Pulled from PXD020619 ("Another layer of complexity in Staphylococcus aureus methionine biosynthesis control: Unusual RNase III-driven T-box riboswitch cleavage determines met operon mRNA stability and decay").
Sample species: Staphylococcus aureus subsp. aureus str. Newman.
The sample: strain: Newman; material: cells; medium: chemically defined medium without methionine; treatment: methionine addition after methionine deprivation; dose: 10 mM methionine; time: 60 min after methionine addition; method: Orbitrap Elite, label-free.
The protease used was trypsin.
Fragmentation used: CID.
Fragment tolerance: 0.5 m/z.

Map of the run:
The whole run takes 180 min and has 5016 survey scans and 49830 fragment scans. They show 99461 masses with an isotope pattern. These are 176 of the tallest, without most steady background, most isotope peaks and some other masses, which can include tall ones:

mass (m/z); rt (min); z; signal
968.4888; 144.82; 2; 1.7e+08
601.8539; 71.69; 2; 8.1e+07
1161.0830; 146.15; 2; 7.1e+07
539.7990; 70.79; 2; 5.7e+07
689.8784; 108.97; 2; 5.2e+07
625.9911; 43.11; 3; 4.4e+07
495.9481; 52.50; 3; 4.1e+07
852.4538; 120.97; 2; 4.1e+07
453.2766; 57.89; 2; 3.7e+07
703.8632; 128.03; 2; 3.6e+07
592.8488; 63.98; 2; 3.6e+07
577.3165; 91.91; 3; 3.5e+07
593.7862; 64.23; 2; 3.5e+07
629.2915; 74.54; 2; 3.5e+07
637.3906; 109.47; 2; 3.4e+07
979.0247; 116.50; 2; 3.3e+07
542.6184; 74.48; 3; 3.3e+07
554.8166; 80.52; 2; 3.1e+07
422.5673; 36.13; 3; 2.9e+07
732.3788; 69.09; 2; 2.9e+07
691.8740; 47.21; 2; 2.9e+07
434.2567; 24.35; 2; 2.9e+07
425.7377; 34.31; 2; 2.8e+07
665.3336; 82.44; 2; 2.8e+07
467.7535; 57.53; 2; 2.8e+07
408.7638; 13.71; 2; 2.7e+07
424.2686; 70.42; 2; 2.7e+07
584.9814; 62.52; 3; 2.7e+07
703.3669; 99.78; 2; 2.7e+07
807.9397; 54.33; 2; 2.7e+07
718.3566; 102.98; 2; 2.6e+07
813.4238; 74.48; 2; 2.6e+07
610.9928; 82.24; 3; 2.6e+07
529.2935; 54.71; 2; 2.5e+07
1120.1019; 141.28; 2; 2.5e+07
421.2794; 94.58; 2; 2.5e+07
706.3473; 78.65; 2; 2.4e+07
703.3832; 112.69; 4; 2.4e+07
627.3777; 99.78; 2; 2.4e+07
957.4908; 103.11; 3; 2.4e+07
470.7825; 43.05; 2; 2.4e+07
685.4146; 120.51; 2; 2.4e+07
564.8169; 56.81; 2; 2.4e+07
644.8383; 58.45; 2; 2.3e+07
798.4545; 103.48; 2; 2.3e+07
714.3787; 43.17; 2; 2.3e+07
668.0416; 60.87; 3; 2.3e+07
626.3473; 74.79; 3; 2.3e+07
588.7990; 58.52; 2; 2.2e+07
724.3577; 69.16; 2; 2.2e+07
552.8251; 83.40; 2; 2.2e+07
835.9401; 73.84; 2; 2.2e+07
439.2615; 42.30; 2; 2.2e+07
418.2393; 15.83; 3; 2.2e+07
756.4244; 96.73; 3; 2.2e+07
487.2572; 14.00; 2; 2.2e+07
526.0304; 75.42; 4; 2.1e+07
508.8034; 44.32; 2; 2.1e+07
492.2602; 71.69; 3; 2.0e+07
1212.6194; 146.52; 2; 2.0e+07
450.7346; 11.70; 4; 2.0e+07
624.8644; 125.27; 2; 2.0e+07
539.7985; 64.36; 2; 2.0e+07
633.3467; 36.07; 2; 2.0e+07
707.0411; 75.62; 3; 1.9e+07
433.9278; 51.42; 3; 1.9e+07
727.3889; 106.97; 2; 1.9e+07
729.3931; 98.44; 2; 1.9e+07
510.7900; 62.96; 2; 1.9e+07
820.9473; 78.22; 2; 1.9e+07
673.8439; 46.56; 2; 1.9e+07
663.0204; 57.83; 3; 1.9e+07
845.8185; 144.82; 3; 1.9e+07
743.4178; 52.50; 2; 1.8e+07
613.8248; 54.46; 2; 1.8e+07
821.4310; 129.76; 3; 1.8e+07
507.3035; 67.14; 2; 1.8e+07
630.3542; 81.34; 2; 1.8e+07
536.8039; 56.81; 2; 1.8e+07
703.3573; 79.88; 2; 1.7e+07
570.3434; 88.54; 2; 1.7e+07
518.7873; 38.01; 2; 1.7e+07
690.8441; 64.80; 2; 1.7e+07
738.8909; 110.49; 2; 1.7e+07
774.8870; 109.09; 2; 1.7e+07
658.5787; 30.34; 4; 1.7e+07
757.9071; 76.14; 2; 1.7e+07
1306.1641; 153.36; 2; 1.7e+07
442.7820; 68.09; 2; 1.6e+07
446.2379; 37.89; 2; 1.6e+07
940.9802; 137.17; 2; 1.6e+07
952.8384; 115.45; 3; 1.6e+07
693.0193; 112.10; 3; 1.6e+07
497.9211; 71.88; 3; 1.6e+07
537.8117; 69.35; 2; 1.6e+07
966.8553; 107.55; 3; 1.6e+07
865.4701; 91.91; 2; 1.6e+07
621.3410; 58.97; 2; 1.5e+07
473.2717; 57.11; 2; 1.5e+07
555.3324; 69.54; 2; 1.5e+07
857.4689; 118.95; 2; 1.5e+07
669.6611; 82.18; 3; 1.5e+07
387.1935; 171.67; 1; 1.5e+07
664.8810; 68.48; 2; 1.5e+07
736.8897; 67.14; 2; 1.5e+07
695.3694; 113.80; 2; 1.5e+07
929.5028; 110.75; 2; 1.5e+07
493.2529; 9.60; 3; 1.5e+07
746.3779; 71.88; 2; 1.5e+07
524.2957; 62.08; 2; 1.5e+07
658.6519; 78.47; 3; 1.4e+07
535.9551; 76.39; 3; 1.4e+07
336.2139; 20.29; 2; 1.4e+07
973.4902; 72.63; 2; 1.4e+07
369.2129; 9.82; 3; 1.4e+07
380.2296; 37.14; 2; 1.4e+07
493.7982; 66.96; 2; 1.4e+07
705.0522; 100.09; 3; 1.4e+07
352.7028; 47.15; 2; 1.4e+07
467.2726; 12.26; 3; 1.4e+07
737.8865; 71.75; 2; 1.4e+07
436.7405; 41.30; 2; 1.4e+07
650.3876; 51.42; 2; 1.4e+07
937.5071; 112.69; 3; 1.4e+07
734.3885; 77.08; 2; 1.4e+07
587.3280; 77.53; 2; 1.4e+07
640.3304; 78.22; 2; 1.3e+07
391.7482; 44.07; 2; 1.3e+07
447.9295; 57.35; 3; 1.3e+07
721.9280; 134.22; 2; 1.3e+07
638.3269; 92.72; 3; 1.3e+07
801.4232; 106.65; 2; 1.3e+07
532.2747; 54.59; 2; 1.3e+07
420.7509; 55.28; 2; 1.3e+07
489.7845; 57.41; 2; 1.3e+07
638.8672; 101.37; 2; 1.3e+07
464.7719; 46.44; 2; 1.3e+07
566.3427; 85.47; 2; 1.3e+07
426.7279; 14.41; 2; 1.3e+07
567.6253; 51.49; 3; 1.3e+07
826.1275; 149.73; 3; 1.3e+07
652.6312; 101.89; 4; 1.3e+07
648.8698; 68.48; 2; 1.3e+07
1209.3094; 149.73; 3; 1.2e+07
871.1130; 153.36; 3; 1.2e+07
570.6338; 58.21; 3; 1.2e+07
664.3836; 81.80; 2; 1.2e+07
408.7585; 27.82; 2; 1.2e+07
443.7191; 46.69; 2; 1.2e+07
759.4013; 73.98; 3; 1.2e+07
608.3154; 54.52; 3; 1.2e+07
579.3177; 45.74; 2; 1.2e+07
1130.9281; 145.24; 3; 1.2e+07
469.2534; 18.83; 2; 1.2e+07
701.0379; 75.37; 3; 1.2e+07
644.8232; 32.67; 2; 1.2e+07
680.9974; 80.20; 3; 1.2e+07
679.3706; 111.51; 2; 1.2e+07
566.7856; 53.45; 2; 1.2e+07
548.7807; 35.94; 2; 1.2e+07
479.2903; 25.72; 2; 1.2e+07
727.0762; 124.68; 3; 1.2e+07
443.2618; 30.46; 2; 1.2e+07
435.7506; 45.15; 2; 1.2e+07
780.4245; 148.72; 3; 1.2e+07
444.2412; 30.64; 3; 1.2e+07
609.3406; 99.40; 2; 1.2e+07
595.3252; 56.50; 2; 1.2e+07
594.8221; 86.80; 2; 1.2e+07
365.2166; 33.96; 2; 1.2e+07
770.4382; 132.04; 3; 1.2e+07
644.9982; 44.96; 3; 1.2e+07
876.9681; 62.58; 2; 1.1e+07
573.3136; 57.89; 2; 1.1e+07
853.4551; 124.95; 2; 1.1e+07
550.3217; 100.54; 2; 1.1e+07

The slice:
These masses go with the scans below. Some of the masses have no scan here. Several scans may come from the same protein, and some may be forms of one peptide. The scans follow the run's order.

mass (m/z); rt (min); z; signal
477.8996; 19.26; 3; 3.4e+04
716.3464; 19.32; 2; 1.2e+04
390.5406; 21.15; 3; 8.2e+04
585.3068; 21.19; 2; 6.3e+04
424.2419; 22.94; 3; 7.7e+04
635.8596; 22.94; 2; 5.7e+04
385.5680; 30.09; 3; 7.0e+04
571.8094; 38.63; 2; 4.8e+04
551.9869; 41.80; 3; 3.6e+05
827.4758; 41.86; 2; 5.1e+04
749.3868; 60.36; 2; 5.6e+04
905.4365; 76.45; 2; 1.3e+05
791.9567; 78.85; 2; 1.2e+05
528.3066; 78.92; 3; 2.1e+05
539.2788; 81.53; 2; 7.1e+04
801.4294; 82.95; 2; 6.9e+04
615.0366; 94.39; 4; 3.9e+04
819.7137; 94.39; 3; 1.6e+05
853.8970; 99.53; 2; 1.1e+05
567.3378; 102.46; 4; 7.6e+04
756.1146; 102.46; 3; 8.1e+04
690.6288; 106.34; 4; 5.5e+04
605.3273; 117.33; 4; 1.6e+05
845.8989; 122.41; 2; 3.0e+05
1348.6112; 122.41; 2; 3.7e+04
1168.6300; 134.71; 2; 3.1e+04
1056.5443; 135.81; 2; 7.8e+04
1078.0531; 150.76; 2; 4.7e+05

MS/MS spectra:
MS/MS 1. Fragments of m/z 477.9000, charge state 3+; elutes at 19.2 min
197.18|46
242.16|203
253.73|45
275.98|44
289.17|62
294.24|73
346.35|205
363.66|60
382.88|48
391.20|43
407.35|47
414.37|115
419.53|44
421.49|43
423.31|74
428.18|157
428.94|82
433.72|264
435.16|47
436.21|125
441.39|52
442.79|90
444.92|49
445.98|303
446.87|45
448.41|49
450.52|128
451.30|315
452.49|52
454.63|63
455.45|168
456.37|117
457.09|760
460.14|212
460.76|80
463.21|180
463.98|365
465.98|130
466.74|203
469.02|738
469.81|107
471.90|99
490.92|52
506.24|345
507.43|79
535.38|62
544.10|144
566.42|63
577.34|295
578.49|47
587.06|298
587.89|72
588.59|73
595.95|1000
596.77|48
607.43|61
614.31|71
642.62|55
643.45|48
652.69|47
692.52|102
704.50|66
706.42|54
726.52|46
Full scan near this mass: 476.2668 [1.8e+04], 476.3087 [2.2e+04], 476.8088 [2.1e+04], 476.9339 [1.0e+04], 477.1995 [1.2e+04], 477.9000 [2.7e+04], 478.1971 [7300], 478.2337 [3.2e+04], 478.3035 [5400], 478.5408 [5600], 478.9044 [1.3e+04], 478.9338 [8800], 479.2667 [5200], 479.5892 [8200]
Labelled peaks: 346.35 is y3 +GNR, 506.24 is y4 +C(cam), 577.34 is y5 +A, 706.42 is y6 +E, 433.72 is y7^2 +C(cam), 490.92 is y8^2 +N, 595.95 is y10^2 +PL, 242.16 is b2 +KI, 566.42 is b5 +PLN, 726.52 is b6 +C(cam), 428.18 is b7^2 +E, 463.98 is b8^2 +A, 544.10 is b9^2 +C(cam), 507.43 is y4+i, 578.49 is y5+i
Peptide: KIPLNC(cam)EAC(cam)GNR [99%]

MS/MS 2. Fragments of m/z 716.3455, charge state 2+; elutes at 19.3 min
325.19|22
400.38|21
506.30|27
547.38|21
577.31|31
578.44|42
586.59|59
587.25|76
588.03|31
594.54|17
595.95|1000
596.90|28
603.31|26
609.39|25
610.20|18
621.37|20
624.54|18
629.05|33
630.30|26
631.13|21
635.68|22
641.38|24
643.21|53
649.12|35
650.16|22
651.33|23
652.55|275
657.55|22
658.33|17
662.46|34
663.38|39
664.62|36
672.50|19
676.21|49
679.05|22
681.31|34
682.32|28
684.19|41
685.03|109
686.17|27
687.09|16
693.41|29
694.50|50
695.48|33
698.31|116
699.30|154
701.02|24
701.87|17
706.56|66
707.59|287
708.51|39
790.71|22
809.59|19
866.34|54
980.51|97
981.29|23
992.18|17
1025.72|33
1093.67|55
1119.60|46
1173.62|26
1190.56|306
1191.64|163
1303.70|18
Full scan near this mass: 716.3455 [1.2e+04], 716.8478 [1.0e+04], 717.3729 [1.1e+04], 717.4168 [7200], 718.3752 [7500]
The same neutral mass as scan 1, in a different charge state and at about the same time. Recurring here: that scan's y4, y5, y6 and y10^2.
Labelled peaks: 506.30 is y4, 577.31 is y5 +A, 706.56 is y6 +E, 866.34 is y7 +C(cam), 980.51 is y8 +N, 1093.67 is y9 +L, 547.38 is y9^2, 1190.56 is y10 +P, 595.95 is y10^2, 652.55 is y11^2 +I, 1173.62 is y10-NH3, 707.59 is prec-H2O^2, 1191.64 is y10+i
Peptide: KIPLNC(cam)EAC(cam)GNR [99%]

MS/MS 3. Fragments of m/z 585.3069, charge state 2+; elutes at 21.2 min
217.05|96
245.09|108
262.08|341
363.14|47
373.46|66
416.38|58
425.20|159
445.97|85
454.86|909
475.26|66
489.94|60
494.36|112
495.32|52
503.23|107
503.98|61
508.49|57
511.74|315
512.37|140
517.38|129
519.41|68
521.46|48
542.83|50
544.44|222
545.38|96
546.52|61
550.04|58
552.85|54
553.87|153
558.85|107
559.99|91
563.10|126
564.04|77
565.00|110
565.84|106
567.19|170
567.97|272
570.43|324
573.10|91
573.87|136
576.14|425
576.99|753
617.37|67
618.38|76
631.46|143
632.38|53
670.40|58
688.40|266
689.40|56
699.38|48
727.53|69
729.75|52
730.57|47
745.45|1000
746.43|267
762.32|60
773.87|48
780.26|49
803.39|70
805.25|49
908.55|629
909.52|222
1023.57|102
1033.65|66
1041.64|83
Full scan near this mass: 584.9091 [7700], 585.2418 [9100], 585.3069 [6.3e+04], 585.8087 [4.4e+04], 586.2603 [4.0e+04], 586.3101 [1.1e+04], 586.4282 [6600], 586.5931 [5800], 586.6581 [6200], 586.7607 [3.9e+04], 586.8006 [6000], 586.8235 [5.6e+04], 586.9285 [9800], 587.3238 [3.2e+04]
Labelled peaks: 416.38 is y3 +LRK, 544.44 is y5 +GA, 631.46 is y6 +S, 688.40 is y7 +G, 745.45 is y8 +G, 908.55 is y9 +Y, 454.86 is y9^2, 511.74 is y10^2 +N, 262.08 is b2 +FN, 425.20 is b3 +Y, 1023.57 is b10, 670.40 is y7-H2O, 727.53 is y8-H2O, 245.09 is b2-NH3, 576.14 is prec-H2O^2, 545.38 is y5+i, 632.38 is y6+i, 689.40 is y7+i, 746.43 is y8+i, 909.52 is y9+i
Peptide: FNYGGSGALRK [99%]

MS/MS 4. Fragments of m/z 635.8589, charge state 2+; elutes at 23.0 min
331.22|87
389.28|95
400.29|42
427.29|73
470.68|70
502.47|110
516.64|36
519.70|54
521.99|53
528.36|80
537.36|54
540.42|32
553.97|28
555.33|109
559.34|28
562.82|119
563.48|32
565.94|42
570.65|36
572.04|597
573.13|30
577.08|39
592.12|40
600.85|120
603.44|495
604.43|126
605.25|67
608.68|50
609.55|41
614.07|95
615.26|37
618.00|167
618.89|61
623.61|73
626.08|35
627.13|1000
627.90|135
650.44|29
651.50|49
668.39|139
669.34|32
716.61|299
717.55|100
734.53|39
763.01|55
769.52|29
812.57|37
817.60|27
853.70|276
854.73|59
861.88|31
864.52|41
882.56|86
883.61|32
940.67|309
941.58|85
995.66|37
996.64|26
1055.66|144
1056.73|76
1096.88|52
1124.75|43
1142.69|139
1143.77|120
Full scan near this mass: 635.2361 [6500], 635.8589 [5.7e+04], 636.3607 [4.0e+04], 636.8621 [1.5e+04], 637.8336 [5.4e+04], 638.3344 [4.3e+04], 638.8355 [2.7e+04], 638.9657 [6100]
Labelled peaks: 389.28 is y3 +LTR, 502.47 is y4 +I, 603.44 is y5 +T, 716.61 is y6 +I, 853.70 is y7 +H, 427.29 is y7^2, 940.67 is y8 +S, 1055.66 is y9 +D, 528.36 is y9^2, 1142.69 is y10 +S, 572.04 is y10^2, 331.22 is b3 +KSD, 555.33 is b5 +SH, 668.39 is b6 +I, 769.52 is b7 +T, 882.56 is b8 +I, 995.66 is b9 +L, 1124.75 is y10-H2O, 400.29 is b4-H2O, 537.36 is b5-H2O, 650.44 is b6-H2O, 864.52 is b8-H2O, 627.13 is prec-H2O^2, 604.43 is y5+i, 669.34 is b6+i, 717.55 is y6+i, 854.73 is y7+i, 883.61 is b8+i, 941.58 is y8+i, 996.64 is b9+i, 1056.73 is y9+i, 1143.77 is y10+i
Peptide: KSDSHITILTR [99%]

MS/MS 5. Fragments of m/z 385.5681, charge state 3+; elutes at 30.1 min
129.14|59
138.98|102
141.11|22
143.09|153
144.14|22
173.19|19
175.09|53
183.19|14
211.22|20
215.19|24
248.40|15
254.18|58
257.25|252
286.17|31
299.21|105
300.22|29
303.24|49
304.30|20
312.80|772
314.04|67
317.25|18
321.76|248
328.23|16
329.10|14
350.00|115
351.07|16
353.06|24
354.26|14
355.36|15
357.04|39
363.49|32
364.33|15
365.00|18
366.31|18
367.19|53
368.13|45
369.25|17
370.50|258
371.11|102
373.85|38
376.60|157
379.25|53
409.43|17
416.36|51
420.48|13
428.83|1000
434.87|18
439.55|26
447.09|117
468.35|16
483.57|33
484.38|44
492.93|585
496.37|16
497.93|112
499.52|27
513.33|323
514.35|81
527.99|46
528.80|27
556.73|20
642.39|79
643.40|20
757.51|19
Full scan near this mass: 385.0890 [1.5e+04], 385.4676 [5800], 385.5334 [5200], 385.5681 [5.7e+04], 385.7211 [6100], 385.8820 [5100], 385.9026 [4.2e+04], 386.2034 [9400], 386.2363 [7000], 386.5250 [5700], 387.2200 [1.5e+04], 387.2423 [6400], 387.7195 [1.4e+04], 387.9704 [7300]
Labelled peaks: 175.09 is y1 +R, 642.39 is y5, 286.17 is b2 +(ac)-NE, 513.33 is b4 +NI, 257.25 is b4^2, 129.14 is a1, 643.40 is y5+i
Peptide: (ac)-NENIKLLLR [98%]

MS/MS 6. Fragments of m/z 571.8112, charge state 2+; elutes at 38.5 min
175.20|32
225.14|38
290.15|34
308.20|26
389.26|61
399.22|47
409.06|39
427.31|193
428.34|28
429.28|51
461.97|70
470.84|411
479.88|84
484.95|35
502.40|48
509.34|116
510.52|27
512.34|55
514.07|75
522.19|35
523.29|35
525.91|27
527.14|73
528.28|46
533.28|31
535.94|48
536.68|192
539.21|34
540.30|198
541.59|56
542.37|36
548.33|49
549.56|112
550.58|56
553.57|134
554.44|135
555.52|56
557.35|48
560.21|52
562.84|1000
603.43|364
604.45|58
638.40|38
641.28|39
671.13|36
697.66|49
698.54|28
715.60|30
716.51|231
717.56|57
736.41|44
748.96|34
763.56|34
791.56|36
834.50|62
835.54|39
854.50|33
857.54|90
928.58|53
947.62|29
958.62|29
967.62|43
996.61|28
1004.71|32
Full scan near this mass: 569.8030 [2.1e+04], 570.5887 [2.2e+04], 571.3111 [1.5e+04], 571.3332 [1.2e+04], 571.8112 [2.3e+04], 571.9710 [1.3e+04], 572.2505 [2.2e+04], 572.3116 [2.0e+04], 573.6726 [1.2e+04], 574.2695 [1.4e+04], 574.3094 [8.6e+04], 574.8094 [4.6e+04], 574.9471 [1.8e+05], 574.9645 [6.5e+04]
Compared with scan 4, the neutral mass is about 128.10 Da lighter. The peaks in common include that scan's y3, y4, y5 and y6. Moved by the same mass: that scan's b6 to 540.30 (b5 here), b7 to 641.28 (b6 here).
Labelled peaks: 389.26 is y3 +LTR, 502.40 is y4 +I, 603.43 is y5 +T, 716.51 is y6 +I, 470.84 is y8^2 +SH, 290.15 is b3 +SDS, 540.30 is b5 +HI, 641.28 is b6 +T, 522.19 is b5-H2O, 736.41 is b7-H2O, 399.22 is a4, 427.31 is b4 or y7^2, 562.84 is prec-H2O^2, 604.45 is y5+i, 717.56 is y6+i
Peptide: SDSHITILTR [99%]

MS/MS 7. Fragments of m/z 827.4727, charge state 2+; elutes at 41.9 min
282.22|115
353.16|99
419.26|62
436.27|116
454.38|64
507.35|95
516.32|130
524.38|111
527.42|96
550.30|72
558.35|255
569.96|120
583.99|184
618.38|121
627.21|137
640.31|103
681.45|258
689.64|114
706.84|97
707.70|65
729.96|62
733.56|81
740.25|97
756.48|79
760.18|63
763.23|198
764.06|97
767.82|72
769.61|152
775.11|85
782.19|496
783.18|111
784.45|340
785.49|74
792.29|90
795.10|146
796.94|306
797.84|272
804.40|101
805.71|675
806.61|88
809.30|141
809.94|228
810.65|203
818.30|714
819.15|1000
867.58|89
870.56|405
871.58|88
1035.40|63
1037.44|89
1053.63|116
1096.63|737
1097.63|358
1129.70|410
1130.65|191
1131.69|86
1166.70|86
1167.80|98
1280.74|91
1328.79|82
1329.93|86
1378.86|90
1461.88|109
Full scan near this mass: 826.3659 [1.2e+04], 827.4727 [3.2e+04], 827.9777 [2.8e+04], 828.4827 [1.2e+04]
Labelled peaks: 769.61 is y7, 870.56 is y8 +T, 436.27 is y8^2, 1096.63 is y10 +PE, 706.84 is y12^2 +C(cam)R, 558.35 is b4, 784.45 is b6 +PE, 1053.63 is b9 +TPA, 527.42 is b9^2, 1166.70 is b10 +I, 583.99 is b10^2, 1378.86 is b12 +IV, 1461.88 is b13-H2O, 756.48 is a6, 818.30 is prec-H2O^2, 785.49 is b6+i, 871.58 is y8+i, 1097.63 is y10+i
Peptide: KLC(cam)RPETPAIIVTR [90%]

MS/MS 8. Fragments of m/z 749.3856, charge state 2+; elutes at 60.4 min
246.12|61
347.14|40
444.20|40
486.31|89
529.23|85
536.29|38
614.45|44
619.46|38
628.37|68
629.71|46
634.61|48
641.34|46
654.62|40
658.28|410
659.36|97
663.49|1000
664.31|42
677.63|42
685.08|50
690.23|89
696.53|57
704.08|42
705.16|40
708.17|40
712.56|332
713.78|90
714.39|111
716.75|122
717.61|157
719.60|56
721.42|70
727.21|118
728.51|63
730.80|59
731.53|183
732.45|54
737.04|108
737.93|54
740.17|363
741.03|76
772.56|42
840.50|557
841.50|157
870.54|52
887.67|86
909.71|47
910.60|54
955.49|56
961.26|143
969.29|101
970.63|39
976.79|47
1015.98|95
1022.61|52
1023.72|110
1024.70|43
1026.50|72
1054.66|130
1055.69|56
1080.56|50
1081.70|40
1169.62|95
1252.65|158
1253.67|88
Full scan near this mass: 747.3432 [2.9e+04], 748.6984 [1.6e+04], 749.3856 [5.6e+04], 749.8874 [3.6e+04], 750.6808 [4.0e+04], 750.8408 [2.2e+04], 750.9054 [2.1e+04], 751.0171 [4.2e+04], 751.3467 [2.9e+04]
Labelled peaks: 246.12 is y2 +AR, 529.23 is y5 +GPE, 628.37 is y6 +V, 840.50 is y8 +IV, 955.49 is y9 +D, 1054.66 is y10 +V, 1169.62 is y11 +D, 663.49 is y12^2 +R, 444.20 is b3 +(cam)-DRD, 658.28 is b5 +VD, 870.54 is b7 +IV, 1026.50 is b9 +VG, 1252.65 is b11 +PE, 641.34 is b5-NH3, 740.17 is prec-H2O^2, 659.36 is b5+i, 841.50 is y8+i, 1055.69 is y10+i, 1253.67 is b11+i
Peptide: (cam)-DRDVDIVVGPEAR [55%]; alternatively D(cam)RDVDIVVGPEAR [35%]

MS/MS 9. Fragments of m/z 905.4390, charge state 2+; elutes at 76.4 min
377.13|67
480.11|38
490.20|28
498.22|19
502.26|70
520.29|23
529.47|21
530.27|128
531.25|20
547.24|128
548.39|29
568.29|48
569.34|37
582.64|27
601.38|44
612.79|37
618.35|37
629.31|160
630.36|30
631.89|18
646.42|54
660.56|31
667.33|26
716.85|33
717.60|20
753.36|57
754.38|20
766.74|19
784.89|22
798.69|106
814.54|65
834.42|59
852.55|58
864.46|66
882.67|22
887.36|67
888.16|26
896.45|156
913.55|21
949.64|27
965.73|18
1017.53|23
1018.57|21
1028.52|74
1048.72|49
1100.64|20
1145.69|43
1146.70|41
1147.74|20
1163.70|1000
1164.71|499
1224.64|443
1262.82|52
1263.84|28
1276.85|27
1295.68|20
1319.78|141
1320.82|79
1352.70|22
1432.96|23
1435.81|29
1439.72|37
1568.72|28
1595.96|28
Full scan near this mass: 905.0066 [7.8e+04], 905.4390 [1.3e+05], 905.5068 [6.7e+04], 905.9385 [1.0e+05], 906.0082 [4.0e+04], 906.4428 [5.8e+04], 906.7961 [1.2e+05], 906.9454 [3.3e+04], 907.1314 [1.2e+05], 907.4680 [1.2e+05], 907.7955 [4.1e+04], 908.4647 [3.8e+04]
Labelled peaks: 520.29 is y5, 667.33 is y6 +M(ox), 814.54 is y7 +F, 913.55 is y8 +V, 1028.52 is y9 +D, 1224.64 is y11 +PV, 612.79 is y11^2, 1295.68 is y12 +A, 1352.70 is y13 +G, 1439.72 is y14 +S, 1568.72 is y15 +E, 784.89 is y15^2, 502.26 is y5-H2O, 498.22 is b5-NH3, 568.29 is b6-H2O
Peptide: QIESGAPVDVFM(ox)SANTK [99%]

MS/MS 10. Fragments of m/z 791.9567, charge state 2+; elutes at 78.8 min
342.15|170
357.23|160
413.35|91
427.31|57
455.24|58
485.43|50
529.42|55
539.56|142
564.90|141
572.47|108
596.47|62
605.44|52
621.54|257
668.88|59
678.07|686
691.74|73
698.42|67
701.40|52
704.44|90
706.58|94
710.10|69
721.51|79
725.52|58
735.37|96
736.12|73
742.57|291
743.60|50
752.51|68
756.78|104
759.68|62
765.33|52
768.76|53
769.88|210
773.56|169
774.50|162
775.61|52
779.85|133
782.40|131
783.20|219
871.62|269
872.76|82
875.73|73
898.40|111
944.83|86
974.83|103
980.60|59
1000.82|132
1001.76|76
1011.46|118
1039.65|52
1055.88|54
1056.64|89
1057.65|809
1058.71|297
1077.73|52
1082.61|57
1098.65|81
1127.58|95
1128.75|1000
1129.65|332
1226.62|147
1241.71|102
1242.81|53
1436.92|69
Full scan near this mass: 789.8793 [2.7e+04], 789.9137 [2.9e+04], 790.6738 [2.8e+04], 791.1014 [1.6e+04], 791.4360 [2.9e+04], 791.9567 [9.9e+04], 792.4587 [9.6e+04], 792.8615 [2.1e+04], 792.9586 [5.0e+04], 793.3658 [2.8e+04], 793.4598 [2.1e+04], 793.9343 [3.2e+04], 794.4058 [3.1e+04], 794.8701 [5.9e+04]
Labelled peaks: 357.23 is y3 +PIK, 485.43 is y4 +K, 572.47 is y5 +S, 742.57 is y7 +GL, 871.62 is y8 +E, 1000.82 is y9 +E, 1057.65 is y10 +G, 529.42 is y10^2, 1128.75 is y11 +A, 564.90 is y11^2, 1241.71 is y12 +I, 621.54 is y12^2, 678.07 is y13^2 +L, 735.37 is y14^2 +D, 342.15 is b3 +LDL, 455.24 is b4 +I, 898.40 is b9, 1011.46 is b10 +L, 1098.65 is b11 +S, 1226.62 is b12 +K, 1436.92 is b14 +PI, 725.52 is y7-NH3, 1039.65 is y10-H2O, 783.20 is prec-H2O^2, 743.60 is y7+i, 872.76 is y8+i, 1001.76 is y9+i, 1058.71 is y10+i, 1129.65 is y11+i, 1242.81 is y12+i
Peptide: LDLIAGEEGLSKPIK [99%]

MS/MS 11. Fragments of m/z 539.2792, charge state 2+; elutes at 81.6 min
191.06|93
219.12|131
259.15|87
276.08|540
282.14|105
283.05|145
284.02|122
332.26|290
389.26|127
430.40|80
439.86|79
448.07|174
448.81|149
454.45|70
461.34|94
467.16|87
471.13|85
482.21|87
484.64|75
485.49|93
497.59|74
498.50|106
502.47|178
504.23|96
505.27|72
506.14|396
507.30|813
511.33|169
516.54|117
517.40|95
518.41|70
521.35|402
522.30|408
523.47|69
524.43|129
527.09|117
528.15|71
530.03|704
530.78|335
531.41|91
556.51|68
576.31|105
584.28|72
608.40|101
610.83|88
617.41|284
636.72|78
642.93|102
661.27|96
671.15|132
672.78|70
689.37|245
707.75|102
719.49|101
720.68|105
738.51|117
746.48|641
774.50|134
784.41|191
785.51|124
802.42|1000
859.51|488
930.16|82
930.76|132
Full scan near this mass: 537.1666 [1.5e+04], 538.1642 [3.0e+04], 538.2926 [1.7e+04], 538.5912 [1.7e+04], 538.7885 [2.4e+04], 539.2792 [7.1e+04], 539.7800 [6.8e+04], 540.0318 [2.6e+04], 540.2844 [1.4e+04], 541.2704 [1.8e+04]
Labelled peaks: 276.08 is y2 +KE, 389.26 is y3 +I, 502.47 is y4 +L, 617.41 is y5 +D, 746.48 is y6 +E, 859.51 is y7 +L, 430.40 is y7^2, 219.12 is b2 +M(ox)A, 332.26 is b3 +L, 461.34 is b4 +E, 576.31 is b5 +D, 689.37 is b6 +L, 802.42 is b7 +I, 259.15 is y2-NH3, 784.41 is b7-H2O, 191.06 is a2, 774.50 is a7, 530.03 is prec-H2O^2, 785.51 is b7-H2O+i
Peptide: M(ox)ALEDLIKE [99%]

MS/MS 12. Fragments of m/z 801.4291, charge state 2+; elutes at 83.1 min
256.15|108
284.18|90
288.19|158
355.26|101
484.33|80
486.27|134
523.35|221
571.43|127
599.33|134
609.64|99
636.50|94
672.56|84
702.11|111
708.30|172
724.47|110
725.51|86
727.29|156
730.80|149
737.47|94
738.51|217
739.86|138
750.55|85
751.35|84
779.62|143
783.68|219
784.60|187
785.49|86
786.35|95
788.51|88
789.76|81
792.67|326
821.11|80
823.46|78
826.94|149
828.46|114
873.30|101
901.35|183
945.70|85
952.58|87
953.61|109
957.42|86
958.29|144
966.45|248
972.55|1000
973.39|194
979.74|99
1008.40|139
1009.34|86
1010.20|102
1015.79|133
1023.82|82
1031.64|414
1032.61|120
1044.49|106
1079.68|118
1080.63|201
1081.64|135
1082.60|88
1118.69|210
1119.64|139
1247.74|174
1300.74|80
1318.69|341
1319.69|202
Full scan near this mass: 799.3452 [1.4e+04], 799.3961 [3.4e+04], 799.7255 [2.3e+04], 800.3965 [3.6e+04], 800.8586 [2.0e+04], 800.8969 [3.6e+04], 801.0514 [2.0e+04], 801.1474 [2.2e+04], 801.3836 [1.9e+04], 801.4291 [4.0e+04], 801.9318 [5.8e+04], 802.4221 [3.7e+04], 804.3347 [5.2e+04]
Labelled peaks: no assignments
Peptide: unknown

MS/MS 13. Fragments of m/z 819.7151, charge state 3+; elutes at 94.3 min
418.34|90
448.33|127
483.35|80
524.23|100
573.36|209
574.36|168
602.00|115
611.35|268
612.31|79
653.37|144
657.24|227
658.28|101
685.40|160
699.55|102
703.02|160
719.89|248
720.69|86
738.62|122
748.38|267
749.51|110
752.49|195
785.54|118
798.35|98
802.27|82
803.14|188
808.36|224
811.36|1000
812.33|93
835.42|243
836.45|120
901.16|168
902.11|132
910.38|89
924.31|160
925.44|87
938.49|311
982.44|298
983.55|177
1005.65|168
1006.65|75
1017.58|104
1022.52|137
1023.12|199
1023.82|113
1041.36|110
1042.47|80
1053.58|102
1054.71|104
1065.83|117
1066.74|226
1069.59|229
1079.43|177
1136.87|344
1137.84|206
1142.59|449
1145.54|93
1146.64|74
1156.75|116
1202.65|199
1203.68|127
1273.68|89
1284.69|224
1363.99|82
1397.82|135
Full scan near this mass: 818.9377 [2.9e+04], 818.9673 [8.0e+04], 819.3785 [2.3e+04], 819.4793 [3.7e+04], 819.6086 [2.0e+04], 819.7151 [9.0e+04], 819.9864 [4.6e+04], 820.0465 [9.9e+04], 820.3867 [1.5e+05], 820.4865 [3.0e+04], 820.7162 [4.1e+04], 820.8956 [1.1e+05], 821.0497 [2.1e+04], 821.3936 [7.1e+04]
Labelled peaks: 448.33 is y4, 611.35 is y5 +Y, 748.38 is y6 +H, 835.42 is y7 +S, 418.34 is y7^2, 982.44 is y8 +F, 1145.54 is y9 +Y, 573.36 is y9^2, 1202.65 is y10 +G, 602.00 is y10^2, 1273.68 is y11 +A, 703.02 is y12^2 +M, 901.16 is y16^2, 1022.52 is y18^2 +SR, 1136.87 is y20^2 +DI, 811.36 is b8, 1053.58 is b10 +LE, 738.62 is b14^2, 924.31 is b17^2 +FSH, 1005.65 is b18^2 +Y, 1041.36 is b19^2 +A, 483.35 is b5-H2O, 657.24 is b6 or b13^2, 612.31 is y5+i, 749.51 is y6+i, 812.33 is b8+i, 836.45 is y7+i, 983.55 is y8+i, 1146.64 is y9+i, 1203.68 is y10+i
Peptide: NADISRPGLEMAGYFSHYASDR [99%]

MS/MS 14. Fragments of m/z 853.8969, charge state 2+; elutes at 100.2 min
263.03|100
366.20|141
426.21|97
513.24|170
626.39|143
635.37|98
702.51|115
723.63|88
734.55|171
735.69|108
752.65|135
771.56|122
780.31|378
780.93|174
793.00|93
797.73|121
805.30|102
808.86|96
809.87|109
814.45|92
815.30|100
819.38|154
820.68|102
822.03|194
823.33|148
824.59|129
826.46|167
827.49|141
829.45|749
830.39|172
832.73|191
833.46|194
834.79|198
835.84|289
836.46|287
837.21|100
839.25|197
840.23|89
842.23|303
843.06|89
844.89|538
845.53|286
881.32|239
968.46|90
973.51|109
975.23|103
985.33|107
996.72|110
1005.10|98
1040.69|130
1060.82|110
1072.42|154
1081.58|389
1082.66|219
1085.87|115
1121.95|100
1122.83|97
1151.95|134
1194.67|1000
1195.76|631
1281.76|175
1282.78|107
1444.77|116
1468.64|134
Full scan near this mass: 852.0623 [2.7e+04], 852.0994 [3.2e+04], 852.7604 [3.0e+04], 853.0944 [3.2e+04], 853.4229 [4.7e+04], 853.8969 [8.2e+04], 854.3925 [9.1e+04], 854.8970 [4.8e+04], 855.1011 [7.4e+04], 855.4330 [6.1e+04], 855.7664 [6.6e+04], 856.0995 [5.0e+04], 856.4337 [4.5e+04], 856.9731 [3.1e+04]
Labelled peaks: 263.03 is y2 +DE, 426.21 is y3 +Y, 513.24 is y4 +S, 626.39 is y5 +I, 826.46 is y7 +SL, 973.51 is y8 +M(ox), 1072.42 is y9 +V, 635.37 is b5, 734.55 is b6 +V, 881.32 is b7 +M(ox), 968.46 is b8 +S, 1081.58 is b9 +L, 1194.67 is b10 +I, 1281.76 is b11 +S, 1444.77 is b12 +Y, 780.31 is b13^2 +D, 844.89 is prec-H2O^2, 1082.66 is b9+i, 1195.76 is b10+i, 1282.78 is b11+i
Peptide: IKDYDVM(ox)SLISYDE [99%]

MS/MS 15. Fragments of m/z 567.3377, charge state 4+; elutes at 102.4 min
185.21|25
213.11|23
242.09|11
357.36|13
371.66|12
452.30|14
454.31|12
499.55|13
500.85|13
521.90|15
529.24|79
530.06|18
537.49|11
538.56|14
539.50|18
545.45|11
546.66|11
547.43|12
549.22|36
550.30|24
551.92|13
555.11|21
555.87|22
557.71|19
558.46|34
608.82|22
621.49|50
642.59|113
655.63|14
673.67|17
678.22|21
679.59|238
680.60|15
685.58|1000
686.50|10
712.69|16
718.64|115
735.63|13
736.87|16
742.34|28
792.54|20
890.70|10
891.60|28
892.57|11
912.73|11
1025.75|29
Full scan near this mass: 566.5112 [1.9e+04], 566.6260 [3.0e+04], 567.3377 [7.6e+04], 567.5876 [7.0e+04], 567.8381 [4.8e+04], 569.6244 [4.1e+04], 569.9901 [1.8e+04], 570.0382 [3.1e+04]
Compared with scan 10, this peptide measures about 683.42 Da heavier. Recurring here: that scan's y7, y10^2, y12^2 and y13^2. Shifted by that mass: scan 10's b3 to 1025.75 (b9 here).
Labelled peaks: 742.34 is y7, 529.24 is y10^2 +GEE, 621.49 is y12^2 +IA, 678.22 is y13^2 +L, 608.82 is y17^3, 642.59 is y18^3 +T, 718.64 is y20^3 +VE, 213.11 is b2 +LV, 1025.75 is b9, 891.60 is b17^2, 555.87 is y11-H2O^2, 679.59 is y19-H2O^3, 185.21 is a2, 685.58 is y6 or y19^3
Peptide: LVETLKLDLIAGEEGLSKPIK [99%]

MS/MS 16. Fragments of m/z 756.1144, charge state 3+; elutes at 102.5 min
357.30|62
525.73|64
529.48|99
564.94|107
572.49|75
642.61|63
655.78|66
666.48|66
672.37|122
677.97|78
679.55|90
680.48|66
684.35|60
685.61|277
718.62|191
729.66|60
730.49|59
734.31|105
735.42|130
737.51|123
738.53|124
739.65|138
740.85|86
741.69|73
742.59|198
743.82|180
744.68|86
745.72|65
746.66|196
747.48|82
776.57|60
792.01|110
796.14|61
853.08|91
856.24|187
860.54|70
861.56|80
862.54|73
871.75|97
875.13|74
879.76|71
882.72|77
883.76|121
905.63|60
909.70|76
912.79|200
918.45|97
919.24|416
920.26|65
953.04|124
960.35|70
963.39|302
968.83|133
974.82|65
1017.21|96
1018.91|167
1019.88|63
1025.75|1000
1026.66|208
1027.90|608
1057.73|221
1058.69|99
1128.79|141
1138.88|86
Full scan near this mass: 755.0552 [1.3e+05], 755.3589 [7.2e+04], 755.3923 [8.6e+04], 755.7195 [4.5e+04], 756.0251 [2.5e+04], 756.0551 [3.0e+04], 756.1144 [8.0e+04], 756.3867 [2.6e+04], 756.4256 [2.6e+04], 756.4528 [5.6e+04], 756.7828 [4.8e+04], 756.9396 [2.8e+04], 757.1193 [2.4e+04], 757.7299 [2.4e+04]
Same neutral mass as scan 15, at another charge and at about the same time. Recurring here: scan 15's b9, y7, y10^2, y13^2 and y20^3.
Labelled peaks: 357.30 is y3 +PIK, 572.49 is y5 +SK, 685.61 is y6 +L, 742.59 is y7 +G, 871.75 is y8 +E, 1057.73 is y10 +GE, 529.48 is y10^2, 1128.79 is y11 +A, 564.94 is y11^2, 677.97 is y13^2 +LI, 735.42 is y14^2 +D, 856.24 is y16^2 +KL, 963.39 is y18^2 +TL, 1027.90 is y19^2 +E, 718.62 is y20^3 +V, 1025.75 is b9, 1138.88 is b10 +I, 1018.91 is y19-H2O^2, 666.48 is b6-H2O, 882.72 is b17-H2O^2, 912.79 is y17^2 or b8, 1026.66 is b9+i, 1058.69 is y10+i
Peptide: LVETLKLDLIAGEEGLSKPIK [99%]

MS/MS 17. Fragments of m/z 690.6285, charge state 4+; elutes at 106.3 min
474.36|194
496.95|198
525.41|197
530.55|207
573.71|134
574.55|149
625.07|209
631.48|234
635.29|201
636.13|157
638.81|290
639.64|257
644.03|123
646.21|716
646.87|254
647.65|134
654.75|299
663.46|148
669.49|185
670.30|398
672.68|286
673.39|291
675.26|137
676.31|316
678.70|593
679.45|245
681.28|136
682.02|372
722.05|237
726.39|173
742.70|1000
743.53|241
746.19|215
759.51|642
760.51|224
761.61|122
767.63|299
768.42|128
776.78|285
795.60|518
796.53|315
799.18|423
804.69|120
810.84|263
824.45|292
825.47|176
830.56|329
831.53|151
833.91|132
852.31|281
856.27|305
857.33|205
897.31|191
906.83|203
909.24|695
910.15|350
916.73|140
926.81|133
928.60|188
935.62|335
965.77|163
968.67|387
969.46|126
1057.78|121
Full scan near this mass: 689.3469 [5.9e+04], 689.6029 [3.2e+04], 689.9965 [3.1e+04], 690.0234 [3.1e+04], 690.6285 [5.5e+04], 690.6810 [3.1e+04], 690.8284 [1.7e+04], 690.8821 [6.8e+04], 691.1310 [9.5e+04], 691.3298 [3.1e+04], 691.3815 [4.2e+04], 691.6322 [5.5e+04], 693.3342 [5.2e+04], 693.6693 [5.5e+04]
Labelled peaks: 530.55 is y4, 631.48 is y5 +T, 759.51 is y7 +GA, 830.56 is y8 +A, 1057.78 is y10 +NL, 742.70 is y14^2, 799.18 is y15^2 +I, 856.27 is y16^2 +N, 968.67 is y18^2 +PQ, 646.21 is y18^3, 824.45 is b7, 746.19 is b13^2, 795.60 is b14^2 +V, 852.31 is b15^2 +I, 909.24 is b16^2 +N, 965.77 is b17^2 +L, 760.51 is y7+i, 825.47 is b7+i, 831.53 is y8+i
Peptide: SGWEHKVPQNIDVVINLAGATLNKR [99%]

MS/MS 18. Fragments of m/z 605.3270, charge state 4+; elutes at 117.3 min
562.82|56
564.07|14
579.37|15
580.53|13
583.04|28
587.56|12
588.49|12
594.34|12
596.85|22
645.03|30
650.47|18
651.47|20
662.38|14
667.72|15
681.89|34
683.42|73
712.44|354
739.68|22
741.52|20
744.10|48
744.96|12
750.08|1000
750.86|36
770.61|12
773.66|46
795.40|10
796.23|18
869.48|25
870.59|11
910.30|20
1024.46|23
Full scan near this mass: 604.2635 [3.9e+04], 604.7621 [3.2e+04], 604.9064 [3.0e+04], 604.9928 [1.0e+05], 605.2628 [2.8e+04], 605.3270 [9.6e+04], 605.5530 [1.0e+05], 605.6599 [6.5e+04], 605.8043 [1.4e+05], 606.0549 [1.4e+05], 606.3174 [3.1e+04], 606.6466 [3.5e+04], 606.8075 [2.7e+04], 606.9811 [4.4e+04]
Labelled peaks: no assignments
Peptide: unassigned

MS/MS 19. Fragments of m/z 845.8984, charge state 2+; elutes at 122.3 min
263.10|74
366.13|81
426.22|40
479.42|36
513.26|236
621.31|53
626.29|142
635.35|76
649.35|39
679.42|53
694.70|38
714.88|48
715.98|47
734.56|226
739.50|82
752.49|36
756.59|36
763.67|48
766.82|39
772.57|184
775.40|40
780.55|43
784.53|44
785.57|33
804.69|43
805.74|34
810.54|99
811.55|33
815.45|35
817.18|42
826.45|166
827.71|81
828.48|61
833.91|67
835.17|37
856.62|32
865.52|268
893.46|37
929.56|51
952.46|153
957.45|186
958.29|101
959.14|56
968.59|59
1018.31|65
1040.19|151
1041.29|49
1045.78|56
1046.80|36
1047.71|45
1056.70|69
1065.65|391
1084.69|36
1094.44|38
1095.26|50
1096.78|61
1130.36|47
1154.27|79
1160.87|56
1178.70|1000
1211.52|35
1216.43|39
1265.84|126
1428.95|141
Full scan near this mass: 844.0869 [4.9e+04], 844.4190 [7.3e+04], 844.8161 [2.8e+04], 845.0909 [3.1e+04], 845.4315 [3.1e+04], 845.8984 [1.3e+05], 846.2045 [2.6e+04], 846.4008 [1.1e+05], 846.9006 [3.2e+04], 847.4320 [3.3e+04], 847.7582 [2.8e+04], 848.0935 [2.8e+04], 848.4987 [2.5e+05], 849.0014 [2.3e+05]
Compared with scan 14, the neutral mass is about 16.00 Da lighter. Recurring here: scan 14's b5, b6, y2, y3, y4, y5 and y7. Shifted by that mass: that scan's b7 to 865.52, b8 to 952.46, b9 to 1065.65, b10 to 1178.70, b11 to 1265.84.
Labelled peaks: 263.10 is y2 +DE, 426.22 is y3 +Y, 513.26 is y4 +S, 626.29 is y5 +I, 739.50 is y6 +L, 826.45 is y7 +S, 957.45 is y8 +M, 1056.70 is y9 +V, 635.35 is b5, 734.56 is b6 +V, 865.52 is b7 +M, 952.46 is b8 +S, 1065.65 is b9 +L, 1178.70 is b10 +I, 1265.84 is b11 +S, 1428.95 is b12 +Y, 772.57 is b13^2 +D, 1047.71 is b9-H2O, 958.29 is y8+i
Peptide: IKDYDVMSLISYDE [99%]

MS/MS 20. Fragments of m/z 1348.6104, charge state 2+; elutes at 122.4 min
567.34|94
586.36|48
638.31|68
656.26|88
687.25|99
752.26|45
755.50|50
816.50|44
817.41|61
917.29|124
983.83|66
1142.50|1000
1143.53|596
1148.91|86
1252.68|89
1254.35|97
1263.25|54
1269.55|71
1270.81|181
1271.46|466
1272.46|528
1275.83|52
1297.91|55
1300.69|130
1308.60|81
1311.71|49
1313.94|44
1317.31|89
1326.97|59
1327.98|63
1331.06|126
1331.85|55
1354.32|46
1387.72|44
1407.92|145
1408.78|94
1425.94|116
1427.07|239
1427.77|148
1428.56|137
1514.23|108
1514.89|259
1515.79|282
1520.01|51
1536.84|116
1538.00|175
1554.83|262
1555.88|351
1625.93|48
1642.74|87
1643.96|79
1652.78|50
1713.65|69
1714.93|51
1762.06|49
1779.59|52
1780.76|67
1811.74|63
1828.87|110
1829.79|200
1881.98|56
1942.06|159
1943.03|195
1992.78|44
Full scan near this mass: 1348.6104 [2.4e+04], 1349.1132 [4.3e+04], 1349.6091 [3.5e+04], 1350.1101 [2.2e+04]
Labelled peaks: no assignments
Peptide: no confident match

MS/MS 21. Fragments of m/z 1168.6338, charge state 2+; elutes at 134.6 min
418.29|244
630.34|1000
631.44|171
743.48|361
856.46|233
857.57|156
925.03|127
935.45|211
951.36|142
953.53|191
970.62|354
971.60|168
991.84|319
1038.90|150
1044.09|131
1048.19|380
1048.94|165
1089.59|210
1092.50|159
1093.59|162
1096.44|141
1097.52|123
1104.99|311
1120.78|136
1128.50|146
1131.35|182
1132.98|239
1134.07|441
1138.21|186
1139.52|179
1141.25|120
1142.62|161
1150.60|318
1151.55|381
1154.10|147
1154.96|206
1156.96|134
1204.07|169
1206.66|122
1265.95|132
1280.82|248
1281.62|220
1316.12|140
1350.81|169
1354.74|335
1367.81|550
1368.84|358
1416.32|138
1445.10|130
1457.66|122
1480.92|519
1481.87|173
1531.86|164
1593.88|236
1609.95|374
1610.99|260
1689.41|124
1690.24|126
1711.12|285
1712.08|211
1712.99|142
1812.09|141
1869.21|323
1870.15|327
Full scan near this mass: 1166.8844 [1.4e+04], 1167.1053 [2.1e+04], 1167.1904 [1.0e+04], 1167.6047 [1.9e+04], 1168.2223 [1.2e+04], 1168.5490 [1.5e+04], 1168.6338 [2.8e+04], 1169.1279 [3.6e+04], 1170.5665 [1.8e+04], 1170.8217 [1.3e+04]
Labelled peaks: 418.29 is y3 +KDR, 630.34 is y5 +PD, 743.48 is y6 +L, 970.62 is y8 +NL, 1280.82 is y10 +FY, 1367.81 is y11 +S, 1480.92 is y12 +L, 1609.95 is y13 +E, 1711.12 is y14 +T, 1812.09 is y15 +T, 1869.21 is y16 +G, 991.84 is y17^2 +L, 1048.19 is y18^2 +L, 1593.88 is b14, 953.53 is y8-NH3, 1350.81 is y11-NH3, 856.46 is y7 or b8, 631.44 is y5+i, 971.60 is y8+i, 1368.84 is y11+i, 1481.87 is y12+i, 1610.99 is y13+i, 1712.08 is y14+i, 1870.15 is y16+i
Peptide: IQLLGTTELSFYNLLPDKDR [99%]

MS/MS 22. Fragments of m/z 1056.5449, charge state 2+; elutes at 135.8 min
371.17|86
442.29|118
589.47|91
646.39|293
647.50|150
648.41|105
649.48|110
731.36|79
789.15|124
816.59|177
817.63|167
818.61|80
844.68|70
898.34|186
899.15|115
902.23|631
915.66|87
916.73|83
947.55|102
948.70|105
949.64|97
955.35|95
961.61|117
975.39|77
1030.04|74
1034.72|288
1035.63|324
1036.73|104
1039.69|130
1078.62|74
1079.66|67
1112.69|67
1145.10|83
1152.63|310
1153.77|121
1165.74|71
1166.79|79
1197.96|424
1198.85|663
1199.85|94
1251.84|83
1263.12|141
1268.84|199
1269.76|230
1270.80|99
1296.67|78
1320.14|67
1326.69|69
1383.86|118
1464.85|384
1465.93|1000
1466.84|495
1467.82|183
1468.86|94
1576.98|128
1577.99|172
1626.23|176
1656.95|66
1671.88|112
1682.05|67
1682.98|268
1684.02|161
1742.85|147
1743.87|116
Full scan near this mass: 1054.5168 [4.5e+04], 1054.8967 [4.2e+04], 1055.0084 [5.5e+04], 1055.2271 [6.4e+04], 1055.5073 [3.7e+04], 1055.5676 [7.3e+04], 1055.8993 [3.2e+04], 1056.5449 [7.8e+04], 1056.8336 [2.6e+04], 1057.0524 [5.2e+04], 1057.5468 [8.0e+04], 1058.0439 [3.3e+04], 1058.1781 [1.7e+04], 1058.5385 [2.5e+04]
Labelled peaks: 371.17 is y3 +PVR, 442.29 is y4 +A, 589.47 is y5 +F, 646.39 is y6 +G, 816.59 is y8 +GI, 947.55 is y9 +M, 1034.72 is y10 +S, 1197.96 is y11 +Y, 1268.84 is y12 +A, 1464.85 is y14 +PV, 1682.05 is y16 +GC(cam), 898.34 is y17^2 +I, 844.68 is b8, 915.66 is b9 +A, 1078.62 is b10 +Y, 1165.74 is b11 +S, 1296.67 is b12 +M, 647.50 is y6+i
Peptide: GFIIGC(cam)PVAYSMGIGFAPVR [99%]

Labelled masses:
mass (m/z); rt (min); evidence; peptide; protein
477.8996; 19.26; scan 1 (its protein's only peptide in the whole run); KIPLNC(cam)EAC(cam)GNR; rpmG1 (rests on one peptide)
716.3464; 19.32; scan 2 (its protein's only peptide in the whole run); KIPLNC(cam)EAC(cam)GNR; rpmG1 (rests on one peptide)
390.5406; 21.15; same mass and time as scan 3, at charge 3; FNYGGSGALRK; modA
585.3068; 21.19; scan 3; FNYGGSGALRK; modA
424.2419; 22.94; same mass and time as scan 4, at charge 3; KSDSHITILTR; SAV0769
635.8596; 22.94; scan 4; KSDSHITILTR; SAV0769
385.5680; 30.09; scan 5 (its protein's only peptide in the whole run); (ac)-NENIKLLLR; Helix-turn-helix transcriptional regulator (A0A517KFR5) (rests on one peptide)
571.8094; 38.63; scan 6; SDSHITILTR; SAV0769
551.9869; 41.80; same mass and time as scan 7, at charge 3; KLC(cam)RPETPAIIVTR; hprK
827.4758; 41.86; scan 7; KLC(cam)RPETPAIIVTR; hprK
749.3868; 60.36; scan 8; (cam)-DRDVDIVVGPEAR (site uncertain); apt
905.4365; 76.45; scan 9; QIESGAPVDVFM(ox)SANTK; modA
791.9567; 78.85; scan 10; LDLIAGEEGLSKPIK; hprK
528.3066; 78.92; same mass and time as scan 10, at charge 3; LDLIAGEEGLSKPIK; hprK
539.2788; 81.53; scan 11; M(ox)ALEDLIKE; SAV0769
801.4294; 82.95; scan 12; unknown; -
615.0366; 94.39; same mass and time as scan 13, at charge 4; NADISRPGLEMAGYFSHYASDR; hprK
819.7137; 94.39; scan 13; NADISRPGLEMAGYFSHYASDR; hprK
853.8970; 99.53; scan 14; IKDYDVM(ox)SLISYDE; apt
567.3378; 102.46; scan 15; LVETLKLDLIAGEEGLSKPIK; hprK
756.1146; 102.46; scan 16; LVETLKLDLIAGEEGLSKPIK; hprK
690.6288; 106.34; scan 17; SGWEHKVPQNIDVVINLAGATLNKR; SAV0769
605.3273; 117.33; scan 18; unknown; -
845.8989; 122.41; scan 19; IKDYDVMSLISYDE; apt
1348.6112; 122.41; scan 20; unknown; -
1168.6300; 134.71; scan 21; IQLLGTTELSFYNLLPDKDR; hprK
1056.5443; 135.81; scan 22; GFIIGC(cam)PVAYSMGIGFAPVR; apt
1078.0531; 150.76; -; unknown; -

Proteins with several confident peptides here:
- Scans 3 and 9: 2 peptides of Molybdenum ABC transporter, periplasmic molybdate-binding protein (modA, A0A0H3K9Z9). These scans cover residues 72-99 of its 260 residues.
- Scans 4, 6, 11 and 17: 4 peptides of Epimerase family protein SAV0769 (SAV0769, Q99VK8). These scans cover residues 23-33, 51-75 and 292-300 of its 300 residues.
- Scans 7, 10, 13, 15, 16 and 21: 5 peptides of HPr kinase/phosphorylase (hprK, A6QF68). These scans cover residues 7-69 and 75-88 of its 310 residues.
- Scans 8, 14, 19 and 22: 3 peptides of Adenine phosphoribosyltransferase (apt, A6QHH7). These scans cover residues 46-78 and 159-172 of its 172 residues.